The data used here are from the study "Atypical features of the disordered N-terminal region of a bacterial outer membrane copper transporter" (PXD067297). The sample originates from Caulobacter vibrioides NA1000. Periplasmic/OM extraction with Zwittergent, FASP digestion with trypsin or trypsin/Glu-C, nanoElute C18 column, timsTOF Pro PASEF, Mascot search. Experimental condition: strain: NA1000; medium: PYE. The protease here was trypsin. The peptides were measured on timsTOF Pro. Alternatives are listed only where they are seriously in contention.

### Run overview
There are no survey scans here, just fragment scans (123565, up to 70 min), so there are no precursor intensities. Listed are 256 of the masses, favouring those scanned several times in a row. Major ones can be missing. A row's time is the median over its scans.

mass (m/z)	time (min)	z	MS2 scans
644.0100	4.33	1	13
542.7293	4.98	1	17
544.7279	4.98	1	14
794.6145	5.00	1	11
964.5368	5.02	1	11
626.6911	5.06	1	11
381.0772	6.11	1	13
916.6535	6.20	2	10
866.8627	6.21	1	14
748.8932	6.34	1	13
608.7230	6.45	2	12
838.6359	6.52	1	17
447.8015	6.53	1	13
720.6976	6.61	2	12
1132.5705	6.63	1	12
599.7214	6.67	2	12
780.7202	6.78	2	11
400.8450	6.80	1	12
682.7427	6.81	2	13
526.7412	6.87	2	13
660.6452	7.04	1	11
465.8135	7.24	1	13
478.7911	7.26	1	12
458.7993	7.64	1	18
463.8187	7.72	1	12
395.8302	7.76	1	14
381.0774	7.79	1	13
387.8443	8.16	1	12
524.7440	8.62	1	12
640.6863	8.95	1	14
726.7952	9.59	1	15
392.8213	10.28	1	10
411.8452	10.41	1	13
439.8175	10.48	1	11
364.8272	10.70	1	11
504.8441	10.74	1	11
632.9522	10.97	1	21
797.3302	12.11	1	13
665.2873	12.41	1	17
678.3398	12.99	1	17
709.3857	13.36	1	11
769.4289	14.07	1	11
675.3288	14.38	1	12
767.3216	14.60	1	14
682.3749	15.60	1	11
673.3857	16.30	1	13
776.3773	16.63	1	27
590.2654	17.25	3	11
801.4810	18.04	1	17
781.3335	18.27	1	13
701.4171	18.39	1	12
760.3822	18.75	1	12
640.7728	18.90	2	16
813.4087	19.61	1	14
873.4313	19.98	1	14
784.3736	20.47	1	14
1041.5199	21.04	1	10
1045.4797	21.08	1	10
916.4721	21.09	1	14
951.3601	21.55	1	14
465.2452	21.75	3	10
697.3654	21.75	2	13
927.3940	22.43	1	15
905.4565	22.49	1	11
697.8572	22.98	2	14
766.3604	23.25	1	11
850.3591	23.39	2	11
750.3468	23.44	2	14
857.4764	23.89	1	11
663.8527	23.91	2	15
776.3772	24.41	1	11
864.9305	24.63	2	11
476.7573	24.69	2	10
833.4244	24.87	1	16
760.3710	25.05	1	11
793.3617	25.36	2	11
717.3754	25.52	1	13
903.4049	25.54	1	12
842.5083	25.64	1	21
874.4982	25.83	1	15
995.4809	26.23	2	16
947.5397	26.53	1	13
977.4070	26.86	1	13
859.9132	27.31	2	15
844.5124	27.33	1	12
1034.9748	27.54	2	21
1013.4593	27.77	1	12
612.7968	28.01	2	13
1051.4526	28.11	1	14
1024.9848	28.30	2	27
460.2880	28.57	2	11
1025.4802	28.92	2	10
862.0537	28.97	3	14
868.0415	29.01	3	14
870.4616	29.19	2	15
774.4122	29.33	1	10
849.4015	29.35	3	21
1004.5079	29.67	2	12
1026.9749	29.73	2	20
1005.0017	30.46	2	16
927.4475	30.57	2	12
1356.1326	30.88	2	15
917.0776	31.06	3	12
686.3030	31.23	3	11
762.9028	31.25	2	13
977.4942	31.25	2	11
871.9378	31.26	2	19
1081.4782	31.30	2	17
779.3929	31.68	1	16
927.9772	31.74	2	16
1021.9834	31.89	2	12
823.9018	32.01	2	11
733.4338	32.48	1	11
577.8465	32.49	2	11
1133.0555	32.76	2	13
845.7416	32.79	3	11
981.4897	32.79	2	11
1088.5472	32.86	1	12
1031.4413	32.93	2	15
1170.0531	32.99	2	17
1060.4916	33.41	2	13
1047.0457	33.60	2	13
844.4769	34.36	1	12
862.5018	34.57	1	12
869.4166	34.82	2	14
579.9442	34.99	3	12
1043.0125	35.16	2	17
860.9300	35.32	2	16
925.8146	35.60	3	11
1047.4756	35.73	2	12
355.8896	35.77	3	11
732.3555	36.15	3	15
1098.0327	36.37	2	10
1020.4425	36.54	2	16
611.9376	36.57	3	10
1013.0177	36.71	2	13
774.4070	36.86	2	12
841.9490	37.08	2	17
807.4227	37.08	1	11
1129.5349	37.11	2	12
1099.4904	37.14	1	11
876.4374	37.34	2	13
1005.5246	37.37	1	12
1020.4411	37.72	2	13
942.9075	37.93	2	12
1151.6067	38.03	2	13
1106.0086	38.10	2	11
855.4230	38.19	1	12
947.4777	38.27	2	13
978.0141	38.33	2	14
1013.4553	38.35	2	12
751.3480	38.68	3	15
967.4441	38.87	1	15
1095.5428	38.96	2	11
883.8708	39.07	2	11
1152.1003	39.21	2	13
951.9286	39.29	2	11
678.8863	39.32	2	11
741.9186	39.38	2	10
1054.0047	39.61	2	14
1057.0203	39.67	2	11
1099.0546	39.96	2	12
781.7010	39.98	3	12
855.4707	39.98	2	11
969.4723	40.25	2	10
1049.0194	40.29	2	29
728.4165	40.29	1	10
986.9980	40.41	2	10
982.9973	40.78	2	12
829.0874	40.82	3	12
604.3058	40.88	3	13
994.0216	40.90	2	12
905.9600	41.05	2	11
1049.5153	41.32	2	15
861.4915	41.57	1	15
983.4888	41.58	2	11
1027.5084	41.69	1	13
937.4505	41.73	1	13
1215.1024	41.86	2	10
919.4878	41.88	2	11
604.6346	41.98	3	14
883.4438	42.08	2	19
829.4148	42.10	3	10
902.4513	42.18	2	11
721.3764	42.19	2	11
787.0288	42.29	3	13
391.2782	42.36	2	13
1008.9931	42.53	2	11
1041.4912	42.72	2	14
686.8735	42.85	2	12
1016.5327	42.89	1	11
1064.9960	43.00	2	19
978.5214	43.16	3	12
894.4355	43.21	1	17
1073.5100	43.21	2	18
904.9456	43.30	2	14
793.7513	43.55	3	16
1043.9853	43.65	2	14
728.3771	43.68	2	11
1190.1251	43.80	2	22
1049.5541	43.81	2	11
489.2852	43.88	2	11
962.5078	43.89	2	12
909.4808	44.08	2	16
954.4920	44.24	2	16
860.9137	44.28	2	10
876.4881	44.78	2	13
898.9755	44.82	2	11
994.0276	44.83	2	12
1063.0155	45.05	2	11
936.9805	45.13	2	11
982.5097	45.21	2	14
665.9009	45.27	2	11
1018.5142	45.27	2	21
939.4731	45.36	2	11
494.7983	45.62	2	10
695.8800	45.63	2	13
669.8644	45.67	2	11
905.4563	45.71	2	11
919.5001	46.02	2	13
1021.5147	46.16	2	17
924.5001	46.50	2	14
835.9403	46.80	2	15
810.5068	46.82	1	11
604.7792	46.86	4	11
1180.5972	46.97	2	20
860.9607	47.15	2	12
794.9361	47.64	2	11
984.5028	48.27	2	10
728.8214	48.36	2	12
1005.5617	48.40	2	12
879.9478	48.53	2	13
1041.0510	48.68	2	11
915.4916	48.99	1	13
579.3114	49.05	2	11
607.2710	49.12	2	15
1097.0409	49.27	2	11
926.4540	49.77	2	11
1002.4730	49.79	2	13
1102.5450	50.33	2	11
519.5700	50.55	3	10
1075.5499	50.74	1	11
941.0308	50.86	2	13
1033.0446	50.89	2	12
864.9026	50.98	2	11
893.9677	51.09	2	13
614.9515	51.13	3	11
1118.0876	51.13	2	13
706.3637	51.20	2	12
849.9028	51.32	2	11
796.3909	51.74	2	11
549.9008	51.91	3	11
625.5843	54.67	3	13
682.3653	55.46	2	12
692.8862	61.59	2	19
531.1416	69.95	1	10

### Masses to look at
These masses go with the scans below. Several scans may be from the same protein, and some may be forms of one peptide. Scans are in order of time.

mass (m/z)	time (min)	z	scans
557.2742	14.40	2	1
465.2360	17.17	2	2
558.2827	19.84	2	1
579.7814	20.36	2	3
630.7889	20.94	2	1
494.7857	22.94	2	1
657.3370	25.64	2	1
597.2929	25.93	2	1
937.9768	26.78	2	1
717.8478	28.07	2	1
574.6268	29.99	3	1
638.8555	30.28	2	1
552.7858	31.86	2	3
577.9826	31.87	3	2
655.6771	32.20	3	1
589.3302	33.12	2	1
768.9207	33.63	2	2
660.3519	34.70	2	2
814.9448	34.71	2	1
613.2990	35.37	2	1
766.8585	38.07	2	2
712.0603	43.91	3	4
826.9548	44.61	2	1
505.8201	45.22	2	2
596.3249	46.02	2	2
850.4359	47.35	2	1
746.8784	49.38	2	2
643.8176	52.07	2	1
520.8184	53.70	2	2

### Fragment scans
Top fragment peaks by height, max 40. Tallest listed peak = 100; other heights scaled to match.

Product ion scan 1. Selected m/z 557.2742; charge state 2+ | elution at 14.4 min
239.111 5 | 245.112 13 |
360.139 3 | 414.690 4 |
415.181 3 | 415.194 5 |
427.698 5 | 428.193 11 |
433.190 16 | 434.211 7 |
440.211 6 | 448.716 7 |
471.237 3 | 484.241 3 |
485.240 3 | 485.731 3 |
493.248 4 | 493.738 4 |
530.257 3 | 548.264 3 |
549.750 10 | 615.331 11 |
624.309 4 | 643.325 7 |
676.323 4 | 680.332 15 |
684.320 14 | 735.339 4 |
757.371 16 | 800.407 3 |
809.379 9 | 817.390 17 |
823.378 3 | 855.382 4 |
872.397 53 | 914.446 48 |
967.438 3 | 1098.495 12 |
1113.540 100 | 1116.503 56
Identified fragments:
| m/z | ion |
|---|---|
| 680.33 | y8 |
| 817.39 | y9 |
| 914.45 | y10 |
| 493.25 | y11++ |
| 434.21 | b5 |
| 548.26 | b7 |
| 676.32 | b9 |
| 823.38 | b10 |
| 967.44 | b12 |
| 448.72 | y10-H2O++ |
| 484.24 | y11-H2O++ |
| 530.26 | b7-H2O |
| 1113.54 | prec |
ID: GAAPHGGGAFSGK, secure
Source protein: Methionine adenosyltransferase (metK, A0A0H3C5U2)

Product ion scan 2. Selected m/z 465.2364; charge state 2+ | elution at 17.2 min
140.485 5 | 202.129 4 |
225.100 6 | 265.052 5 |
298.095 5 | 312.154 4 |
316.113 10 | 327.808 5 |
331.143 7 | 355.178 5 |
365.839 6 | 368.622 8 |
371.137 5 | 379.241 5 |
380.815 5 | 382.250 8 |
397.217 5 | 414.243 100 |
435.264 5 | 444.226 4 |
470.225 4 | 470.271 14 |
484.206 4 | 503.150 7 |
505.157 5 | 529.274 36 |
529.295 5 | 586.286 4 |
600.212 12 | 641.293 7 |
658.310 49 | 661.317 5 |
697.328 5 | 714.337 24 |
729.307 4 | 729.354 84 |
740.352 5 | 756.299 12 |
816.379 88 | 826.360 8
Identified fragments:
| m/z | ion |
|---|---|
| 414.24 | y4 |
| 529.27 | y5 |
| 658.31 | y6 |
| 729.35 | y7 |
| 816.38 | y8 |
| 397.22 | y4-NH3 |
| 316.11 | int(AED) |
ID: LSAEDPAAR, secure
Source protein: Dipeptide epimerase (CCNA_03211, A0A0H3CB18)

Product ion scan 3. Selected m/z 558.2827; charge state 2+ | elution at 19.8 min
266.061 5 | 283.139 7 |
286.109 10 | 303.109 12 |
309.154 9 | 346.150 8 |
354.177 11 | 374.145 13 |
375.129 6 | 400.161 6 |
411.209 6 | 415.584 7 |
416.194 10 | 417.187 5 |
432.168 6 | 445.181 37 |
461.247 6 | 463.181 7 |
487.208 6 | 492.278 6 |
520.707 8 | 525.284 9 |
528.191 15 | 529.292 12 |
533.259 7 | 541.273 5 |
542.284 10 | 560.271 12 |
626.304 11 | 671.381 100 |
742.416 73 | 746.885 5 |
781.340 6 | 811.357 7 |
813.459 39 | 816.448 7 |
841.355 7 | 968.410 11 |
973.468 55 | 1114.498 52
Identified fragments:
| m/z | ion |
|---|---|
| 461.25 | y5 |
| 671.38 | y7 |
| 742.42 | y8 |
| 813.46 | y9 |
| 973.47 | y10 |
| 303.11 | b3 |
| 374.15 | b4 |
| 445.18 | b5 |
| 541.27 | y6-NH3 |
| 346.15 | a4 |
| 417.19 | a5 |
| 416.19 | int(C[+57.0215]AAL) |
ID: AAC[+57.0215]AALPSGAAR, probable
Source protein: Dipeptide epimerase (CCNA_03211, A0A0H3CB18)

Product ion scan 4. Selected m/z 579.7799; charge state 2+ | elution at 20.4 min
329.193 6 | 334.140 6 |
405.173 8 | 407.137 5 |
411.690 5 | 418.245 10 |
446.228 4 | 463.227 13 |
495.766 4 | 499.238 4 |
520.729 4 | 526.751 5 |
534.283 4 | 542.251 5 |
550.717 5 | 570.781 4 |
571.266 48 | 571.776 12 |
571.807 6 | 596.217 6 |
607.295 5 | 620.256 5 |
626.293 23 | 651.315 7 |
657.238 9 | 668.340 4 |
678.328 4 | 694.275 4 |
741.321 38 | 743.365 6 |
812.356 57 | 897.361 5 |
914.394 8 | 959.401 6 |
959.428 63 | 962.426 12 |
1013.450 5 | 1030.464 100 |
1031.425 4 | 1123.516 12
Identified fragments:
| m/z | ion |
|---|---|
| 463.23 | y4 |
| 626.29 | y5 |
| 741.32 | y6 |
| 812.36 | y7 |
| 959.43 | y8 |
| 1030.46 | y9 |
| 418.25 | b4 |
| 1013.45 | y9-NH3 |
| 329.19 | b3-H2O |
| 678.33 | b6-H2O |
| 570.78 | prec-H2O++ |
| 571.27 | prec-NH3++ |
| 334.14 | int(FAD) |
| 405.17 | int(AFAD) |
ID: KAFADYC[+57.0215]GVK, secure
Source protein: GDP-perosamine synthase (per, Q9A9H3)

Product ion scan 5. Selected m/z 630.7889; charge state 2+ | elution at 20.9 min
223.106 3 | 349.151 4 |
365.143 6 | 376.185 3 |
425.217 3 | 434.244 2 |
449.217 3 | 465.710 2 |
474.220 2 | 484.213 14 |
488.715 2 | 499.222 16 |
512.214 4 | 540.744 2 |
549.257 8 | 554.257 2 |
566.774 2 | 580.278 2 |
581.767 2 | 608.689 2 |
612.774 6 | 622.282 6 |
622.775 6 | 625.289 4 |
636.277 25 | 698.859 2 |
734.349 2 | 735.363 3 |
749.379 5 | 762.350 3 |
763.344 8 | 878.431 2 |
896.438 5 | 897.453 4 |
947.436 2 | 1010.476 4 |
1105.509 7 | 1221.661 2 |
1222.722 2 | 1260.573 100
Identified fragments:
| m/z | ion |
|---|---|
| 499.22 | y5 |
| 636.28 | y6 |
| 749.38 | y7 |
| 896.44 | y8 |
| 1010.48 | y9 |
| 549.26 | y10++ |
| 365.14 | b3 |
| 512.21 | b4 |
| 625.29 | b5 |
| 762.35 | b6 |
| 947.44 | b8 |
| 474.22 | b8++ |
| 1105.51 | b10 |
| 878.43 | y8-H2O |
| 540.74 | y10-NH3++ |
| 465.71 | b8-NH3++ |
| 223.11 | a2 |
| 484.21 | a4 |
| 622.28 | prec-NH3++ |
| 1260.57 | prec |
| 349.15 | int(SNF) |
ID: YSNFLHGQSAH, secure
Source protein: Methionine adenosyltransferase (metK, A0A0H3C5U2)

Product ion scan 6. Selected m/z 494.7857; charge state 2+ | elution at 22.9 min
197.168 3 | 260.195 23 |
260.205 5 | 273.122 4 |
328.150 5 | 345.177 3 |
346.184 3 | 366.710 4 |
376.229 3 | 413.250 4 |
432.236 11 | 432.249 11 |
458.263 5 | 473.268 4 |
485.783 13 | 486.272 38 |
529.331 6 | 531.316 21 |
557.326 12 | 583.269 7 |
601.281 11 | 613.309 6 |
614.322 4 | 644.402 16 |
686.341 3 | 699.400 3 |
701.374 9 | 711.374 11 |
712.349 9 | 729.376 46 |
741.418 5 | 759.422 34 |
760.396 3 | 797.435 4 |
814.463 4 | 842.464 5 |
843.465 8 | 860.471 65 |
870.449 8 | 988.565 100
Identified fragments:
| m/z | ion |
|---|---|
| 260.20 | y2 |
| 432.25 | y4 |
| 531.32 | y5 |
| 644.40 | y6 |
| 759.42 | y7 |
| 860.47 | y8 |
| 345.18 | b3 |
| 458.26 | b4 |
| 557.33 | b5 |
| 729.38 | b7 |
| 842.46 | b8 |
| 741.42 | y7-H2O |
| 328.15 | b3-NH3 |
| 711.37 | b7-H2O |
| 712.35 | b7-NH3 |
| 529.33 | a5 |
| 814.46 | a8 |
| 485.78 | prec-H2O++ |
| 486.27 | prec-NH3++ |
| 988.57 | prec |
ID: KTDLVGDLK, secure
Source protein: Methionine adenosyltransferase (metK, A0A0H3C5U2)

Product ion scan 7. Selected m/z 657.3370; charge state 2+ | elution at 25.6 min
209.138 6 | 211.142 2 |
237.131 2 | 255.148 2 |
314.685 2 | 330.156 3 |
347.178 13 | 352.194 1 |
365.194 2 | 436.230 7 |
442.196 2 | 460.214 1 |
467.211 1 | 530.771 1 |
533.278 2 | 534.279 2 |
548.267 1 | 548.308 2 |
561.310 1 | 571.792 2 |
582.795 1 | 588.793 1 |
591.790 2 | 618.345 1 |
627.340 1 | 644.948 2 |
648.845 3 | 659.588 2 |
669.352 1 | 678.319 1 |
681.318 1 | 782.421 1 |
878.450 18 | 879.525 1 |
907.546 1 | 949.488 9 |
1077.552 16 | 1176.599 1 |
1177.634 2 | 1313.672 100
Identified fragments:
| m/z | ion |
|---|---|
| 618.35 | y5 |
| 878.45 | y7 |
| 949.49 | y8 |
| 1077.55 | y9 |
| 1176.60 | y10 |
| 237.13 | b2 |
| 365.19 | b3 |
| 436.23 | b4 |
| 533.28 | b5 |
| 255.15 | y2-NH3 |
| 530.77 | y9-NH3++ |
| 347.18 | b3-H2O |
| 209.14 | a2 |
| 1313.67 | prec |
ID: HVQAPYAQFPR, secure
Source protein: 3-amino-5-hydroxybenzoic acid synthase family (CCNA_03726, A0A0H3CCY7)

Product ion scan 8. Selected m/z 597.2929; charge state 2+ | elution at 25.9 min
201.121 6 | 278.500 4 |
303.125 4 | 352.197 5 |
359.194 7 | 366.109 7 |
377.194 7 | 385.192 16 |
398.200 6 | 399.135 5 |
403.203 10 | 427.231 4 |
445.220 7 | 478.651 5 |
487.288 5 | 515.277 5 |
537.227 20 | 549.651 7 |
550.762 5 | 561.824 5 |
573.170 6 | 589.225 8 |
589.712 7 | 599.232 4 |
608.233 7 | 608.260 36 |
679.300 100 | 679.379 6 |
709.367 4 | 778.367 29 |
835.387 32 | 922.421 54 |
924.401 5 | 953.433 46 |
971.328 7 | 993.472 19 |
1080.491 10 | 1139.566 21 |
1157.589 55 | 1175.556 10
Identified fragments:
| m/z | ion |
|---|---|
| 377.19 | y3 |
| 537.23 | y4 |
| 608.26 | y5 |
| 679.30 | y6 |
| 778.37 | y7 |
| 835.39 | y8 |
| 922.42 | y9 |
| 993.47 | y10 |
| 1080.49 | y11 |
| 201.12 | b2 |
| 359.19 | b4 |
| 515.28 | b6 |
| 398.20 | b5-H2O |
| 487.29 | a6 |
ID: LSASGVAAC[+57.0215]MAR, secure
Source protein: Methyltransferase (CCNA_00558, A0A0H3C502)

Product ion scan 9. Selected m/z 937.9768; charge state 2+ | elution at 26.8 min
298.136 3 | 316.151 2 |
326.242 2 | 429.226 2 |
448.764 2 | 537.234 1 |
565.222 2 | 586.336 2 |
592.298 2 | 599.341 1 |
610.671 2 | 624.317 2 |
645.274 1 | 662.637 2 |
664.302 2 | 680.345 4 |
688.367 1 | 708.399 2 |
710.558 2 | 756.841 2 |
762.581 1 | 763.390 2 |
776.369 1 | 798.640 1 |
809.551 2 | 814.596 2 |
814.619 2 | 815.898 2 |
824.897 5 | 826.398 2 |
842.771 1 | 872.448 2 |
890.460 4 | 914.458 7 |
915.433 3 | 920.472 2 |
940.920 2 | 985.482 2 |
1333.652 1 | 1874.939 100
Identified fragments:
| m/z | ion |
|---|---|
| 680.35 | y8 |
| 914.46 | y10 |
| 985.48 | y11 |
| 1333.65 | y15 |
| 824.90 | y18++ |
| 326.24 | b3 |
| 890.46 | b9 |
| 815.90 | y18-H2O++ |
| 872.45 | b9-H2O |
ID: IIVDTYGGAAPHGGGAFSGK, probable
Source protein: Methionine adenosyltransferase (metK, A0A0H3C5U2)

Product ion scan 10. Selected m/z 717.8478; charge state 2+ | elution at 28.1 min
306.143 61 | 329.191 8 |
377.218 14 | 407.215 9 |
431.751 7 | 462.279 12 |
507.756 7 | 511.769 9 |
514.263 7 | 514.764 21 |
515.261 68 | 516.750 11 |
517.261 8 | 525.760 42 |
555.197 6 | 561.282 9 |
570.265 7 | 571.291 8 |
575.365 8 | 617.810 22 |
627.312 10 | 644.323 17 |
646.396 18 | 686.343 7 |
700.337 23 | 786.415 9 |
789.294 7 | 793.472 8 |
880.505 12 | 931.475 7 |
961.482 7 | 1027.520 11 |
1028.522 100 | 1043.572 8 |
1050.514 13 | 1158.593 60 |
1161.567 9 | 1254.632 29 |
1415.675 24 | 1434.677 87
Identified fragments:
| m/z | ion |
|---|---|
| 555.20 | y4 |
| 789.29 | y6 |
| 462.28 | b4 |
| 575.37 | b5 |
| 646.40 | b6 |
| 793.47 | b7 |
| 880.51 | b8 |
| 1043.57 | b9 |
| 1158.59 | b10 |
| 644.32 | b11++ |
| 431.75 | b8-H2O++ |
| 571.29 | b10-NH3++ |
| 306.14 | int(AFS) |
ID: KPVHLAFSYDEE, secure
Source protein: Acetylornithine deacetylase (CCNA_03746, A0A0H3CFT4)

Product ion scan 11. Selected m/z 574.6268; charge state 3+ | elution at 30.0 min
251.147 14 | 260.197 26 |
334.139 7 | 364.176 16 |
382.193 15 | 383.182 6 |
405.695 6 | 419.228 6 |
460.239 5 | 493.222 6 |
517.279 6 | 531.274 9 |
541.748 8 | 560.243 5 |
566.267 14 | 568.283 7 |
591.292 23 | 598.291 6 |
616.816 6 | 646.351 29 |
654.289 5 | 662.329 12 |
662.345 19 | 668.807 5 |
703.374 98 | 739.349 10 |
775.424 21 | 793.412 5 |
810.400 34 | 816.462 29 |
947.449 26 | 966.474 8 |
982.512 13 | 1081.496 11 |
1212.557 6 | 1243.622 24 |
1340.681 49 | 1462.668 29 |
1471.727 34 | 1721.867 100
Identified fragments:
| m/z | ion |
|---|---|
| 260.20 | y2 |
| 591.29 | y5 |
| 662.33 | y6 |
| 775.42 | y7 |
| 1243.62 | y11 |
| 1340.68 | y12 |
| 1471.73 | y13 |
| 251.15 | b2 |
| 382.19 | b3 |
| 739.35 | b6 |
| 810.40 | b7 |
| 405.70 | b7++ |
| 947.45 | b8 |
| 616.82 | b11++ |
| 1462.67 | b13 |
| 966.47 | y9-NH3 |
| 364.18 | b3-H2O |
| 1721.87 | prec |
| 566.27 | int(PPYAH) |
ID: HIMPPYAHLATDDLK, secure
Source protein: GDP-perosamine synthase (per, Q9A9H3)

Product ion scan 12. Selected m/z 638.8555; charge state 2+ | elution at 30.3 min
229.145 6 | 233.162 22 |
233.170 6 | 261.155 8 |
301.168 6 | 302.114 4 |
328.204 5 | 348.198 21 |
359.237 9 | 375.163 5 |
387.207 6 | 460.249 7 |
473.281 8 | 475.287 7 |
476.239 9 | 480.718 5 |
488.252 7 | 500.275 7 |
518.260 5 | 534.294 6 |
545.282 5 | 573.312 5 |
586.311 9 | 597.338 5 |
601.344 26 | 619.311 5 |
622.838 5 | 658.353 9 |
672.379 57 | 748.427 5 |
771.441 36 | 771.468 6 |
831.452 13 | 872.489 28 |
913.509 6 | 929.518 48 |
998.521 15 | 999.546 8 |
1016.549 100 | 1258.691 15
Identified fragments:
| m/z | ion |
|---|---|
| 359.24 | y3 |
| 473.28 | y4 |
| 601.34 | y5 |
| 672.38 | y6 |
| 771.44 | y7 |
| 872.49 | y8 |
| 929.52 | y9 |
| 1016.55 | y10 |
| 348.20 | b3 |
| 998.52 | y10-H2O |
| 573.31 | y11-H2O++ |
| 387.21 | b4-H2O |
| 488.25 | b5-H2O |
| 658.35 | b7-H2O |
| 233.16 | a2 |
ID: LFSGTVAQNIAR, secure
Source protein: Type I protein secretion ATP-binding protein RsaD (rsaD, A0A0H3C5F7)

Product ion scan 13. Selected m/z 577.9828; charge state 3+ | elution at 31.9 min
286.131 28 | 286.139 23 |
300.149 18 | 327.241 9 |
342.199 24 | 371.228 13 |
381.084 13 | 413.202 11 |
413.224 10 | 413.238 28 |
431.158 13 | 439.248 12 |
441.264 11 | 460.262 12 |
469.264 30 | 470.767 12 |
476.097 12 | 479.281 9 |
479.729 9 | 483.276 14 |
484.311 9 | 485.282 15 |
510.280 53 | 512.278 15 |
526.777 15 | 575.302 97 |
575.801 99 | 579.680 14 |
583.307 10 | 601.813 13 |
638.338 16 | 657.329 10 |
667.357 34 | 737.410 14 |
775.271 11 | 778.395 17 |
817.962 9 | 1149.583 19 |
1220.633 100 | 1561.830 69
Identified fragments:
| m/z | ion |
|---|---|
| 510.28 | y4 |
| 638.34 | y5 |
| 737.41 | y6 |
| 469.26 | y8++ |
| 526.78 | y9++ |
| 1149.58 | y10 |
| 575.30 | y10++ |
| 1220.63 | y11 |
| 667.36 | y12++ |
| 1561.83 | y14 |
| 286.14 | b3 |
| 460.26 | y8-H2O++ |
| 601.81 | y11-H2O++ |
| 342.20 | int(DLL) |
| 413.20 | int(PDTV) |
| 413.24 | int(ADLL) |
| 575.80 | y10++ M+1 |
ID: VADLLAPDTVVQHPTR, secure
Source protein: Dioxygenase (CCNA_03053, A0A0H3CAM4)

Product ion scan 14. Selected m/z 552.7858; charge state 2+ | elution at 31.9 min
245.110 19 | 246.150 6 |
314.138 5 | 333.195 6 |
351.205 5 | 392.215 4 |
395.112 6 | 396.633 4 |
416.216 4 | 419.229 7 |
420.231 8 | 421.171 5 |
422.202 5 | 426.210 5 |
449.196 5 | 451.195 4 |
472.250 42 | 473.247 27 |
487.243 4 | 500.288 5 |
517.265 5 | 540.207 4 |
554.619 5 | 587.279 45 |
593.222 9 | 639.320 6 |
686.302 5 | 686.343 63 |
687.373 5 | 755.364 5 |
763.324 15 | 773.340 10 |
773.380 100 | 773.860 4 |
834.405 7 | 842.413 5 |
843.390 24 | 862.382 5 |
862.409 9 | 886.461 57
Identified fragments:
| m/z | ion |
|---|---|
| 472.25 | y4 |
| 587.28 | y5 |
| 686.34 | y6 |
| 773.38 | y7 |
| 886.46 | y8 |
| 517.27 | y9++ |
| 419.23 | b4 |
| 755.36 | y7-H2O |
| 500.29 | b5-H2O |
ID: AFLSVDPEAR, secure
Source protein: Methionine adenosyltransferase (metK, A0A0H3C5U2)

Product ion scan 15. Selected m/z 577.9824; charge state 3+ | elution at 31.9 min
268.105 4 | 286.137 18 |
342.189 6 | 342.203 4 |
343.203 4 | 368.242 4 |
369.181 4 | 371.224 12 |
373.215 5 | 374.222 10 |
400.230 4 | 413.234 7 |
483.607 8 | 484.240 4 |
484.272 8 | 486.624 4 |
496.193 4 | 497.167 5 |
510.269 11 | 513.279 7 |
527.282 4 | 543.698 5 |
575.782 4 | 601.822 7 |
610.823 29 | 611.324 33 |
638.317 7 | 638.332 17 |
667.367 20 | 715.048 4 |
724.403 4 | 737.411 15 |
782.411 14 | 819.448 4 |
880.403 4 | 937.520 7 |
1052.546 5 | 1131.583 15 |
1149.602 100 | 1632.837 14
Same precursor as scan 13 and at about the same time. Recurring here: scan 13's b3, y4, y5, y6, y10 and y12++.
Identified fragments:
| m/z | ion |
|---|---|
| 373.22 | y3 |
| 510.27 | y4 |
| 638.33 | y5 |
| 737.41 | y6 |
| 937.52 | y8 |
| 1052.55 | y9 |
| 1149.60 | y10 |
| 610.82 | y11++ |
| 667.37 | y12++ |
| 286.14 | b3 |
| 819.45 | y7-NH3 |
| 1131.58 | y10-H2O |
| 601.82 | y11-H2O++ |
| 342.20 | int(DLL) |
| 611.32 | y11++ M+1 |
ID: VADLLAPDTVVQHPTR, secure
Source protein: Dioxygenase (CCNA_03053, A0A0H3CAM4)

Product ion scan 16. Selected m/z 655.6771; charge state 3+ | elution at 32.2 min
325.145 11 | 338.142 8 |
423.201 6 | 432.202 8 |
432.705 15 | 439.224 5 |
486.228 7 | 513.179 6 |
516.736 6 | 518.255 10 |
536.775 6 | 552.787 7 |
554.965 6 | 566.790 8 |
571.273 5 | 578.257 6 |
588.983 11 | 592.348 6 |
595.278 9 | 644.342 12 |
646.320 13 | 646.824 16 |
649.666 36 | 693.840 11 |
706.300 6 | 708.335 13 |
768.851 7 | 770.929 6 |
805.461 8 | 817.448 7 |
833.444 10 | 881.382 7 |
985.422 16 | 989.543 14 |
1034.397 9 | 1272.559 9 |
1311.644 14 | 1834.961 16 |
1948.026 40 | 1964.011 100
Identified fragments:
| m/z | ion |
|---|---|
| 833.44 | y8 |
| 989.54 | y10 |
| 770.93 | y15++ |
| 588.98 | y17+++ |
| 338.14 | b3 |
| 432.20 | b8++ |
| 566.79 | b11++ |
| 708.34 | b7-H2O |
| 423.20 | b8-H2O++ |
| 693.84 | b14-H2O++ |
| 649.67 | prec-H2O+++ |
ID: EAHSSLTHLGVSANMVAIK, probable
Source protein: Acetylornithine deacetylase (CCNA_03746, A0A0H3CFT4)

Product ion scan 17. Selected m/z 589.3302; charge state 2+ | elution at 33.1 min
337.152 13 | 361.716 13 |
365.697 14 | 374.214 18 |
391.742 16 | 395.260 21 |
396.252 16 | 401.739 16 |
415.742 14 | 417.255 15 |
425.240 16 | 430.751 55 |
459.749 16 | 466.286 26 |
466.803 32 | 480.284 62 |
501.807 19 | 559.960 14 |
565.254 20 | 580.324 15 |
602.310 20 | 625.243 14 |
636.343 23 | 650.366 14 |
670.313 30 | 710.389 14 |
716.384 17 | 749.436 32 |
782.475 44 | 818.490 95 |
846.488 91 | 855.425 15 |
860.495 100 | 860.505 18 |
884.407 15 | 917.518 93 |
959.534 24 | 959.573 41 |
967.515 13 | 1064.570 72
Identified fragments:
| m/z | ion |
|---|---|
| 670.31 | y6 |
| 967.52 | y9 |
| 1064.57 | y10 |
| 395.26 | b4 |
| 860.50 | b8 |
| 430.75 | b8++ |
| 959.57 | b9 |
| 480.28 | b9++ |
| 580.32 | prec-H2O++ |
ID: LPLAIHTNVAE, secure
Source protein: Nucleotidyltransferase-like domain-containing protein (CCNA_00992, A0A0H3C579)

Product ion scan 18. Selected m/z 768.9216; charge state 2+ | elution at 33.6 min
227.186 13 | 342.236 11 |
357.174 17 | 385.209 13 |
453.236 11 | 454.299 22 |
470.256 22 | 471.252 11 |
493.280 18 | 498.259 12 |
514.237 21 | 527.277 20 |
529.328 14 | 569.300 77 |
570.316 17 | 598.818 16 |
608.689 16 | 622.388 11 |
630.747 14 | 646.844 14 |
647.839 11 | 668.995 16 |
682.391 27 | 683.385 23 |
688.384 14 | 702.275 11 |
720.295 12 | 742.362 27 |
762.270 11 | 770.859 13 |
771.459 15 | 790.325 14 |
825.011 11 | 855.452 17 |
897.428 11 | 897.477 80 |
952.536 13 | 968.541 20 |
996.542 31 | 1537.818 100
Identified fragments:
| m/z | ion |
|---|---|
| 569.30 | y5 |
| 682.39 | y6 |
| 897.48 | y8 |
| 996.54 | y9 |
| 470.26 | b4 |
| 855.45 | b8 |
| 968.54 | b9 |
| 646.84 | y12-H2O++ |
| 453.24 | b4-NH3 |
| 357.17 | int(LDQ) |
ID: LLDQAVSQLPEPAR, probable
Source protein: Nucleotidyltransferase-like domain-containing protein (CCNA_00992, A0A0H3C579)

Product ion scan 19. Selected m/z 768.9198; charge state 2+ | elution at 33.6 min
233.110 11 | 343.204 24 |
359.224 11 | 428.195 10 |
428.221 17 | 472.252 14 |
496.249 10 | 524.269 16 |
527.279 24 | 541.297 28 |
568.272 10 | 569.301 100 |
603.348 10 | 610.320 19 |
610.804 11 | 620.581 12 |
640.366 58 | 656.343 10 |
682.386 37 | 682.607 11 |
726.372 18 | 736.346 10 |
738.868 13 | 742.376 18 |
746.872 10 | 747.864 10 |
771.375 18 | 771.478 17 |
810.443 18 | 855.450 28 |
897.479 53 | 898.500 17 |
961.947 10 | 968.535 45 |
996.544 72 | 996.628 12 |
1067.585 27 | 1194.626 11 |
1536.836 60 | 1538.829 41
The same precursor as scan 18 and at about the same time. Shared peaks include that scan's b8, b9, y5, y6, y8 and y9.
Identified fragments:
| m/z | ion |
|---|---|
| 343.20 | y3 |
| 472.25 | y4 |
| 569.30 | y5 |
| 682.39 | y6 |
| 810.44 | y7 |
| 897.48 | y8 |
| 996.54 | y9 |
| 1067.59 | y10 |
| 541.30 | b5 |
| 640.37 | b6 |
| 855.45 | b8 |
| 968.54 | b9 |
| 1194.63 | b11 |
| 524.27 | b5-NH3 |
| 1536.84 | prec |
ID: LLDQAVSQLPEPAR, secure
Source protein: Nucleotidyltransferase-like domain-containing protein (CCNA_00992, A0A0H3C579)

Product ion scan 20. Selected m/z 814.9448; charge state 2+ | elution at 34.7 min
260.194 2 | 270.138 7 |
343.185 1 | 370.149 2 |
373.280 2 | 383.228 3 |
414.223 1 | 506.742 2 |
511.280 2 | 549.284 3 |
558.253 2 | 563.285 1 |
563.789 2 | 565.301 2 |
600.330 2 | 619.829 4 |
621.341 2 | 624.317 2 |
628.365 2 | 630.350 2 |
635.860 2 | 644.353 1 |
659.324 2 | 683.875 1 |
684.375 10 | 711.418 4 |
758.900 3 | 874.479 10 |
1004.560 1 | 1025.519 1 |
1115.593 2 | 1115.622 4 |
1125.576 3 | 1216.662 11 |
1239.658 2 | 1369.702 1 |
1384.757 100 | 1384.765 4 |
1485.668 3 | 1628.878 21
Identified fragments:
| m/z | ion |
|---|---|
| 260.19 | y2 |
| 373.28 | y3 |
| 711.42 | y6 |
| 874.48 | y7 |
| 1115.62 | y9 |
| 1216.66 | y10 |
| 644.35 | y11++ |
| 1384.76 | y12 |
| 1369.70 | b12 |
| 600.33 | y10-NH3++ |
| 683.88 | y12-H2O++ |
| 684.38 | y12-NH3++ |
| 1628.88 | prec |
| 383.23 | int(PATL) |
ID: LMPATLQYSHNILK, secure
Source protein: Methionine adenosyltransferase (metK, A0A0H3C5U2)

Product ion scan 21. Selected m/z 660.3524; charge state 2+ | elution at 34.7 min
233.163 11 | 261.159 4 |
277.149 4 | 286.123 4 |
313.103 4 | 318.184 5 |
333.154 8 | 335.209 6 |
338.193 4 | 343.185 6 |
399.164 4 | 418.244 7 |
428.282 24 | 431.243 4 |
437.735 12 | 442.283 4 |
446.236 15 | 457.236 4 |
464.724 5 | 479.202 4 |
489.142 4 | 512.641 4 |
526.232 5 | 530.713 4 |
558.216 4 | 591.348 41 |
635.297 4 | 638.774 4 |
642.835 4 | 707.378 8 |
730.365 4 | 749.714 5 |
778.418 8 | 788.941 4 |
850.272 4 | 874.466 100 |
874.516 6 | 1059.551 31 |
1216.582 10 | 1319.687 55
Identified fragments:
| m/z | ion |
|---|---|
| 428.28 | y4 |
| 591.35 | y5 |
| 874.47 | y8 |
| 437.74 | y8++ |
| 1059.55 | y10 |
| 261.16 | b2 |
| 318.18 | b3 |
| 446.24 | b4 |
| 233.16 | a2 |
| 418.24 | a4 |
| 1319.69 | prec |
| 333.15 | int(FGQ) |
ID: LFGQPADYPAIK, probable
Source protein: 3-amino-5-hydroxybenzoic acid synthase family (CCNA_03726, A0A0H3CCY7)

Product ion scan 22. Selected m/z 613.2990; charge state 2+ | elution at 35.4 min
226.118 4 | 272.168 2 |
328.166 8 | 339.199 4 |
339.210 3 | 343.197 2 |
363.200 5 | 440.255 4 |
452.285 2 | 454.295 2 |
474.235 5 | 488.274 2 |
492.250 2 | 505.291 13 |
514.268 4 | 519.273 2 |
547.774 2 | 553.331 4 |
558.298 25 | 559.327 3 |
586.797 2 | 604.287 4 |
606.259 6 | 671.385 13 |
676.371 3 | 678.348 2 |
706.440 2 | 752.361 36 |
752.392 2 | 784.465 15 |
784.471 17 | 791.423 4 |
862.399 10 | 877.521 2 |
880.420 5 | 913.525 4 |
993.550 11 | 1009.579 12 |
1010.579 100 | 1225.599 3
Identified fragments:
| m/z | ion |
|---|---|
| 752.36 | y6 |
| 880.42 | y7 |
| 547.77 | y9++ |
| 474.24 | b4 |
| 604.29 | prec-H2O++ |
ID: MTLQPMTFEK, probable
Source protein: Glycerol-3-phosphate dehydrogenase [NAD(P)+] (gpsA, A0A0H3C4E8)
Likely also present: TLPQLIGGATPR/2 at m/z 612.36, with y2 272.17, b5 553.33, y6 558.30, y7 671.39, y8 784.47, y10 1009.58

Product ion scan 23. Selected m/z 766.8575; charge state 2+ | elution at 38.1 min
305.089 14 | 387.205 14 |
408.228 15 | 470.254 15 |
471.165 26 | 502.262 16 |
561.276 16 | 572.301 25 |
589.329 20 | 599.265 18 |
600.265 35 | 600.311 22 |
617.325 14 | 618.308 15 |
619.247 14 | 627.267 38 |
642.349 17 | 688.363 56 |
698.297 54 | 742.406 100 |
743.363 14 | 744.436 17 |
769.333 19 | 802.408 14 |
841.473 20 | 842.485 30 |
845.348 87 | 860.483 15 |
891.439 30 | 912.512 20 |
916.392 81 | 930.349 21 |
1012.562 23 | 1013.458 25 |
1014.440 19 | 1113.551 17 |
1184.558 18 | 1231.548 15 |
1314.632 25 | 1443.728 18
Identified fragments:
| m/z | ion |
|---|---|
| 619.25 | y6 |
| 845.35 | y8 |
| 916.39 | y9 |
| 1231.55 | y12 |
| 470.25 | b5 |
| 617.33 | b6 |
| 688.36 | b7 |
| 1314.63 | b13 |
| 589.33 | a6 |
ID: SLTPAFAPEEDGVAE, probable
Source protein: Acetylornithine deacetylase (CCNA_03746, A0A0H3CFT4)

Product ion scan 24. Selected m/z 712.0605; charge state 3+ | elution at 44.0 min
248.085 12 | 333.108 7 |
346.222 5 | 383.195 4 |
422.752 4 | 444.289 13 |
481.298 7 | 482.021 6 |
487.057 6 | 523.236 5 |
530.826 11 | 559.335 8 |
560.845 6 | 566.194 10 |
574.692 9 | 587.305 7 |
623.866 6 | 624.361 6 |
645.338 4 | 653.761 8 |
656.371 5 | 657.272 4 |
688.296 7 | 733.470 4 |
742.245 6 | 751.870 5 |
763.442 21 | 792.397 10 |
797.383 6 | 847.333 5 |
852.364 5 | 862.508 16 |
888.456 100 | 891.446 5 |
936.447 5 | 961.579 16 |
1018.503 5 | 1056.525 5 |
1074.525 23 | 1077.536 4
Identified fragments:
| m/z | ion |
|---|---|
| 444.29 | y4 |
| 888.46 | y8 |
| 1074.53 | y10 |
| 587.31 | y11++ |
| 763.44 | b7 |
| 862.51 | b8 |
| 961.58 | b9 |
| 481.30 | b9++ |
| 530.83 | b10++ |
| 559.34 | b11++ |
| 623.87 | b12++ |
| 1056.53 | y10-H2O |
| 422.75 | b8-H2O++ |
ID: EVPRPALVVVGEPTDMVAVR, probable
Source protein: Acetylornithine deacetylase (CCNA_03746, A0A0H3CFT4)

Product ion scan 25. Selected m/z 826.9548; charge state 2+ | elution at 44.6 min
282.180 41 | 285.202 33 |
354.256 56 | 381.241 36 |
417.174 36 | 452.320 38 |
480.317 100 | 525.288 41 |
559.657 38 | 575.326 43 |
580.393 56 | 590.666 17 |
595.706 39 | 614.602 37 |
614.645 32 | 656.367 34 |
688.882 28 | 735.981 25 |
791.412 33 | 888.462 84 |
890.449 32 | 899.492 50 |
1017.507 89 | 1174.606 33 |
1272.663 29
Against scan 24, the neutral mass is about 481.26 Da lighter. Recurring here: that scan's y8. Shifted by that mass: scan 24's b7 to 282.18 (b3 here), b9 to 480.32 (b5 here).
Identified fragments:
| m/z | ion |
|---|---|
| 575.33 | y5 |
| 791.41 | y7 |
| 888.46 | y8 |
| 1017.51 | y9 |
| 1272.66 | y12 |
| 282.18 | b3 |
| 480.32 | b5 |
ID: PALVVVGEPTDMVAVR, probable
Source protein: Acetylornithine deacetylase (CCNA_03746, A0A0H3CFT4)

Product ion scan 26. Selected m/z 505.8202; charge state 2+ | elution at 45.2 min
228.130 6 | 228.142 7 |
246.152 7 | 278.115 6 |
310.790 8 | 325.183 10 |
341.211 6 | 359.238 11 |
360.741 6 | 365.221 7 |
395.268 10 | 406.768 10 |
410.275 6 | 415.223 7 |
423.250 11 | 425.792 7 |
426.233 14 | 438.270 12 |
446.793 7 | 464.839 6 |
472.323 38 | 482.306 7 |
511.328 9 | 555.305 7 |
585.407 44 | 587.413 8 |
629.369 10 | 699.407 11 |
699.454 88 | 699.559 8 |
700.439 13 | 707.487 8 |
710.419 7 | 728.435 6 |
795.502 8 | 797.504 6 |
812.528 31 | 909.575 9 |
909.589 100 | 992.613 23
Identified fragments:
| m/z | ion |
|---|---|
| 246.15 | y2 |
| 359.24 | y3 |
| 472.32 | y4 |
| 585.41 | y5 |
| 699.45 | y6 |
| 812.53 | y7 |
| 406.77 | y7++ |
| 909.59 | y8 |
| 426.23 | b4 |
| 795.50 | y7-NH3 |
| 446.79 | y8-NH3++ |
| 325.18 | int(PLN) |
| 438.27 | int(PLNL) |
ID: TPLNLLLAR, secure
Source protein: Outer-membrane lipoproteins carrier protein (CCNA_03820, A0A0H3CEG1)

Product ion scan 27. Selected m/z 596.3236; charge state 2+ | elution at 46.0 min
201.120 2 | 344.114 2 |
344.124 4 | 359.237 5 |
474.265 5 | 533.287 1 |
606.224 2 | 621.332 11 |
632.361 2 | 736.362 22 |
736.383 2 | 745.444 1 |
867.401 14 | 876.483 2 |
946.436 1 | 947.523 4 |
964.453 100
Identified fragments:
| m/z | ion |
|---|---|
| 533.29 | y5 |
| 632.36 | y6 |
| 745.44 | y7 |
| 876.48 | y8 |
| 947.52 | y9 |
| 474.27 | y9++ |
ID: LMAMLVGLSEK, probable
Source protein: Acetylornithine deacetylase (CCNA_03746, A0A0H3CFT4)

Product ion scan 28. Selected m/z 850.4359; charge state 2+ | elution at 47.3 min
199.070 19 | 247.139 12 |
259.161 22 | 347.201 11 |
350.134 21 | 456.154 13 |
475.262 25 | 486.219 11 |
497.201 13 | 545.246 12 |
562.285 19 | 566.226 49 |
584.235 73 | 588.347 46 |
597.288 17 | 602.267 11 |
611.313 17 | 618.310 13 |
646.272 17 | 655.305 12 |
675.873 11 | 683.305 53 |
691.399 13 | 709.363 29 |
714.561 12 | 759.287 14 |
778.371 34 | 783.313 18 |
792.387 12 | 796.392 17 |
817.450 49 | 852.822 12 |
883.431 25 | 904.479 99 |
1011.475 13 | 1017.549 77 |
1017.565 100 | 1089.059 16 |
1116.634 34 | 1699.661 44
Identified fragments:
| m/z | ion |
|---|---|
| 347.20 | y3 |
| 475.26 | y4 |
| 588.35 | y5 |
| 817.45 | y7 |
| 904.48 | y8 |
| 1017.57 | y9 |
| 1116.63 | y10 |
| 675.87 | y12++ |
| 350.13 | b3 |
| 584.24 | b5 |
| 683.31 | b6 |
| 796.39 | b7 |
| 883.43 | b8 |
| 1011.48 | b9 |
| 566.23 | b5-H2O |
| 778.37 | b7-H2O |
| 655.31 | a6 |
| 497.20 | int(FDYA) |
ID: SFDYAVLSQTLQATR, secure
Source protein: Methyltransferase (CCNA_00558, A0A0H3C502)

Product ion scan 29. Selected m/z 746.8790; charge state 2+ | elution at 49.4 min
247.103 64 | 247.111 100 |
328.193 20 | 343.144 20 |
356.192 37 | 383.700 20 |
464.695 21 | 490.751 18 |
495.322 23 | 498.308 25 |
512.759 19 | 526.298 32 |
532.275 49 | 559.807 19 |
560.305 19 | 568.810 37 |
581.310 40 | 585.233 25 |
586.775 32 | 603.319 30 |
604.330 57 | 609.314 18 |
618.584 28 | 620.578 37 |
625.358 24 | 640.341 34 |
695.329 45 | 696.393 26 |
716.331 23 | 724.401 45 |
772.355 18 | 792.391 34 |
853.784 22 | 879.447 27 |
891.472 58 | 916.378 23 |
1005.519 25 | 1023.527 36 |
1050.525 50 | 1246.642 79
Identified fragments:
| m/z | ion |
|---|---|
| 247.11 | y2 |
| 356.19 | b4 |
| 724.40 | b8 |
| 1050.53 | b10 |
| 1246.64 | b12 |
| 532.28 | int(PTAVY) |
ID: AQGVPTAVYYPVPM, favoured
Source protein: 3-amino-5-hydroxybenzoic acid synthase family (CCNA_03726, A0A0H3CCY7), if the peptide is right

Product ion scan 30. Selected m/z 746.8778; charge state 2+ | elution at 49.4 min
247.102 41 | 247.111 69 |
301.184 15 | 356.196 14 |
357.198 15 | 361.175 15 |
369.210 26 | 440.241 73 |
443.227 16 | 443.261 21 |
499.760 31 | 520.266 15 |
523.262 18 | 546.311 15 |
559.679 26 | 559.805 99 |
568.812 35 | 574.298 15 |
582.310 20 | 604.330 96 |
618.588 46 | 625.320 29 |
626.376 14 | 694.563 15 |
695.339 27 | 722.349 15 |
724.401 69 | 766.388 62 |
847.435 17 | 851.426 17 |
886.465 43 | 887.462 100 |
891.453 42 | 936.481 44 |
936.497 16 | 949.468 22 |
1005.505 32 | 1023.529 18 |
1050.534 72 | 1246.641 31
Identified fragments:
| m/z | ion |
|---|---|
| 247.11 | y2 |
| 443.23 | y4 |
| 356.20 | b4 |
| 625.32 | b7 |
| 724.40 | b8 |
| 887.46 | b9 |
| 1050.53 | b10 |
| 1246.64 | b12 |
| 369.21 | int(VPTA) |
| 695.34 | int(PTAVYY) |
ID: AQGVPTAVYYPVPM, probable
Source protein: 3-amino-5-hydroxybenzoic acid synthase family (CCNA_03726, A0A0H3CCY7)

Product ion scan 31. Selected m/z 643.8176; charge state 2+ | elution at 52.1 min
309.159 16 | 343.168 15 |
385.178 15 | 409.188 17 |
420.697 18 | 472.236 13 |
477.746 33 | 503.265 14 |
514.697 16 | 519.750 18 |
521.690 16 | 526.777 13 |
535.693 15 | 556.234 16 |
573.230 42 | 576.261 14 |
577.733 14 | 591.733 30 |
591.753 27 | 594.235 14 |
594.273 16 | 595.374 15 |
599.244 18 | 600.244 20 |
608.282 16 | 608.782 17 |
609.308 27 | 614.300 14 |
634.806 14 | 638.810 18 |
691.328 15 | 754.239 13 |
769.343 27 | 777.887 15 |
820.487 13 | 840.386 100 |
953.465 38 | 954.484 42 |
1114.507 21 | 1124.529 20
Identified fragments:
| m/z | ion |
|---|---|
| 573.23 | b6 |
| 769.34 | b8 |
| 840.39 | b9 |
| 953.47 | b10 |
| 309.16 | b4-H2O |
| 634.81 | prec-H2O++ |
ID: TPAGMDPVALLSD, uncertain
Source protein: Acetylornithine deacetylase (CCNA_03746, A0A0H3CFT4), if the peptide is right

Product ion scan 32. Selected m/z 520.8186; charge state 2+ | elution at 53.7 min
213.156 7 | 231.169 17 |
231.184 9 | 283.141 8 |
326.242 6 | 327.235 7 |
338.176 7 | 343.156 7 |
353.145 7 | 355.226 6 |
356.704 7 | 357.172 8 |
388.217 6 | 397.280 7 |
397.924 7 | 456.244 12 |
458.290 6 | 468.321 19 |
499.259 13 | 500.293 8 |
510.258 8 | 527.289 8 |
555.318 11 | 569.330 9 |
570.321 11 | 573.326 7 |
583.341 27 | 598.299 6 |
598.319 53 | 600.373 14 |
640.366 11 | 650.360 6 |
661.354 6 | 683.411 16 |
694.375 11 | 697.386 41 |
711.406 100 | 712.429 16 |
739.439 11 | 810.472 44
Identified fragments:
| m/z | ion |
|---|---|
| 231.17 | y2 |
| 458.29 | y4 |
| 573.33 | y5 |
| 213.16 | b2 |
| 468.32 | b5 |
| 583.34 | b6 |
| 711.41 | b7 |
| 810.47 | b8 |
| 555.32 | y5-H2O |
| 739.44 | y7-H2O |
| 694.38 | b7-NH3 |
| 683.41 | a7 |
| 456.24 | int(LDQV) |
ID: VIAALDQVLV, probable
Source protein: GDP-perosamine synthase (per, Q9A9H3)

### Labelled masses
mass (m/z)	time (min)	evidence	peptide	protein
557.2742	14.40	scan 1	GAAPHGGGAFSGK	metK
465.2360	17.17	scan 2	LSAEDPAAR	Dipeptide epimerase (A0A0H3CB18)
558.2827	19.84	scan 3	AAC[+57.0215]AALPSGAAR	Dipeptide epimerase (A0A0H3CB18)
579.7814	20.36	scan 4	KAFADYC[+57.0215]GVK	per
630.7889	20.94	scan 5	YSNFLHGQSAH	metK
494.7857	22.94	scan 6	KTDLVGDLK	metK
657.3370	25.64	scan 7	HVQAPYAQFPR	3-amino-5-hydroxybenzoic acid synthase family (A0A0H3CCY7)
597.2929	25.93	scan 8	LSASGVAAC[+57.0215]MAR	Methyltransferase (A0A0H3C502)
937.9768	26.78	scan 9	IIVDTYGGAAPHGGGAFSGK	metK
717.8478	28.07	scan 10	KPVHLAFSYDEE	Acetylornithine deacetylase (A0A0H3CFT4)
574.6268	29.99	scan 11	HIMPPYAHLATDDLK	per
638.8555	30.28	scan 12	LFSGTVAQNIAR	rsaD
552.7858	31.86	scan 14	AFLSVDPEAR	metK
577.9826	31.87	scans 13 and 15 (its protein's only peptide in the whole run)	VADLLAPDTVVQHPTR	Dioxygenase (A0A0H3CAM4) (rests on one peptide)
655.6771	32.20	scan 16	EAHSSLTHLGVSANMVAIK	Acetylornithine deacetylase (A0A0H3CFT4)
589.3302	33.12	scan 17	LPLAIHTNVAE	Nucleotidyltransferase-like domain-containing protein (A0A0H3C579)
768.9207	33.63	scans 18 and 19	LLDQAVSQLPEPAR	Nucleotidyltransferase-like domain-containing protein (A0A0H3C579)
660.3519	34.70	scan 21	LFGQPADYPAIK	3-amino-5-hydroxybenzoic acid synthase family (A0A0H3CCY7)
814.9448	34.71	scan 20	LMPATLQYSHNILK	metK
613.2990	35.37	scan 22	MTLQPMTFEK	gpsA
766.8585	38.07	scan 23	SLTPAFAPEEDGVAE	Acetylornithine deacetylase (A0A0H3CFT4)
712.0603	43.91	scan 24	EVPRPALVVVGEPTDMVAVR	Acetylornithine deacetylase (A0A0H3CFT4)
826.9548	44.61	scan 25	PALVVVGEPTDMVAVR	Acetylornithine deacetylase (A0A0H3CFT4)
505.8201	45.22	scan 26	TPLNLLLAR	Outer-membrane lipoproteins carrier protein (A0A0H3CEG1)
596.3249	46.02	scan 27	LMAMLVGLSEK	Acetylornithine deacetylase (A0A0H3CFT4)
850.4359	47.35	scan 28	SFDYAVLSQTLQATR	Methyltransferase (A0A0H3C502)
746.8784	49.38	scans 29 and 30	AQGVPTAVYYPVPM	3-amino-5-hydroxybenzoic acid synthase family (A0A0H3CCY7)
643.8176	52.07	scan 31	TPAGMDPVALLSD (uncertain)	Acetylornithine deacetylase (A0A0H3CFT4), if the peptide is right
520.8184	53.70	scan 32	VIAALDQVLV	per

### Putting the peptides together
- Scans 1, 5, 6, 9, 14 and 20: 6 peptides of Methionine adenosyltransferase (metK, A0A0H3C5U2). These scans cover residues 32-41, 107-117, 149-162, 267-286 and 396-404 of its 407 residues.
- Scans 2 and 3: 2 peptides of Dipeptide epimerase (CCNA_03211, A0A0H3CB18). These scans cover residues 74-85 and 147-155 of its 333 residues.
- Scans 4, 11 and 32: 3 peptides of GDP-perosamine synthase (per, Q9A9H3). These scans cover residues 43-52, 322-336 and 362-371 of its 371 residues.
- Scans 7, 21 and 30: 3 peptides of 3-amino-5-hydroxybenzoic acid synthase family (CCNA_03726, A0A0H3CCY7). These scans cover residues 140-151 and 321-345 of its 386 residues. Scan 29 may belong here too.
- Scans 8 and 28: 2 peptides of Methyltransferase (CCNA_00558, A0A0H3C502). These scans cover residues 49-60 and 80-94 of its 221 residues.
- Scans 10, 16, 23, 24, 25 and 27: 6 peptides of Acetylornithine deacetylase (CCNA_03746, A0A0H3CFT4). These scans cover residues 132-143, 159-178, 194-223 and 306-320 of its 391 residues. Scan 31 may belong here too.
- Scans 17, 18 and 19: 2 peptides of Nucleotidyltransferase-like domain-containing protein (CCNA_00992, A0A0H3C579). These scans cover residues 6-16 and 319-332 of its 337 residues.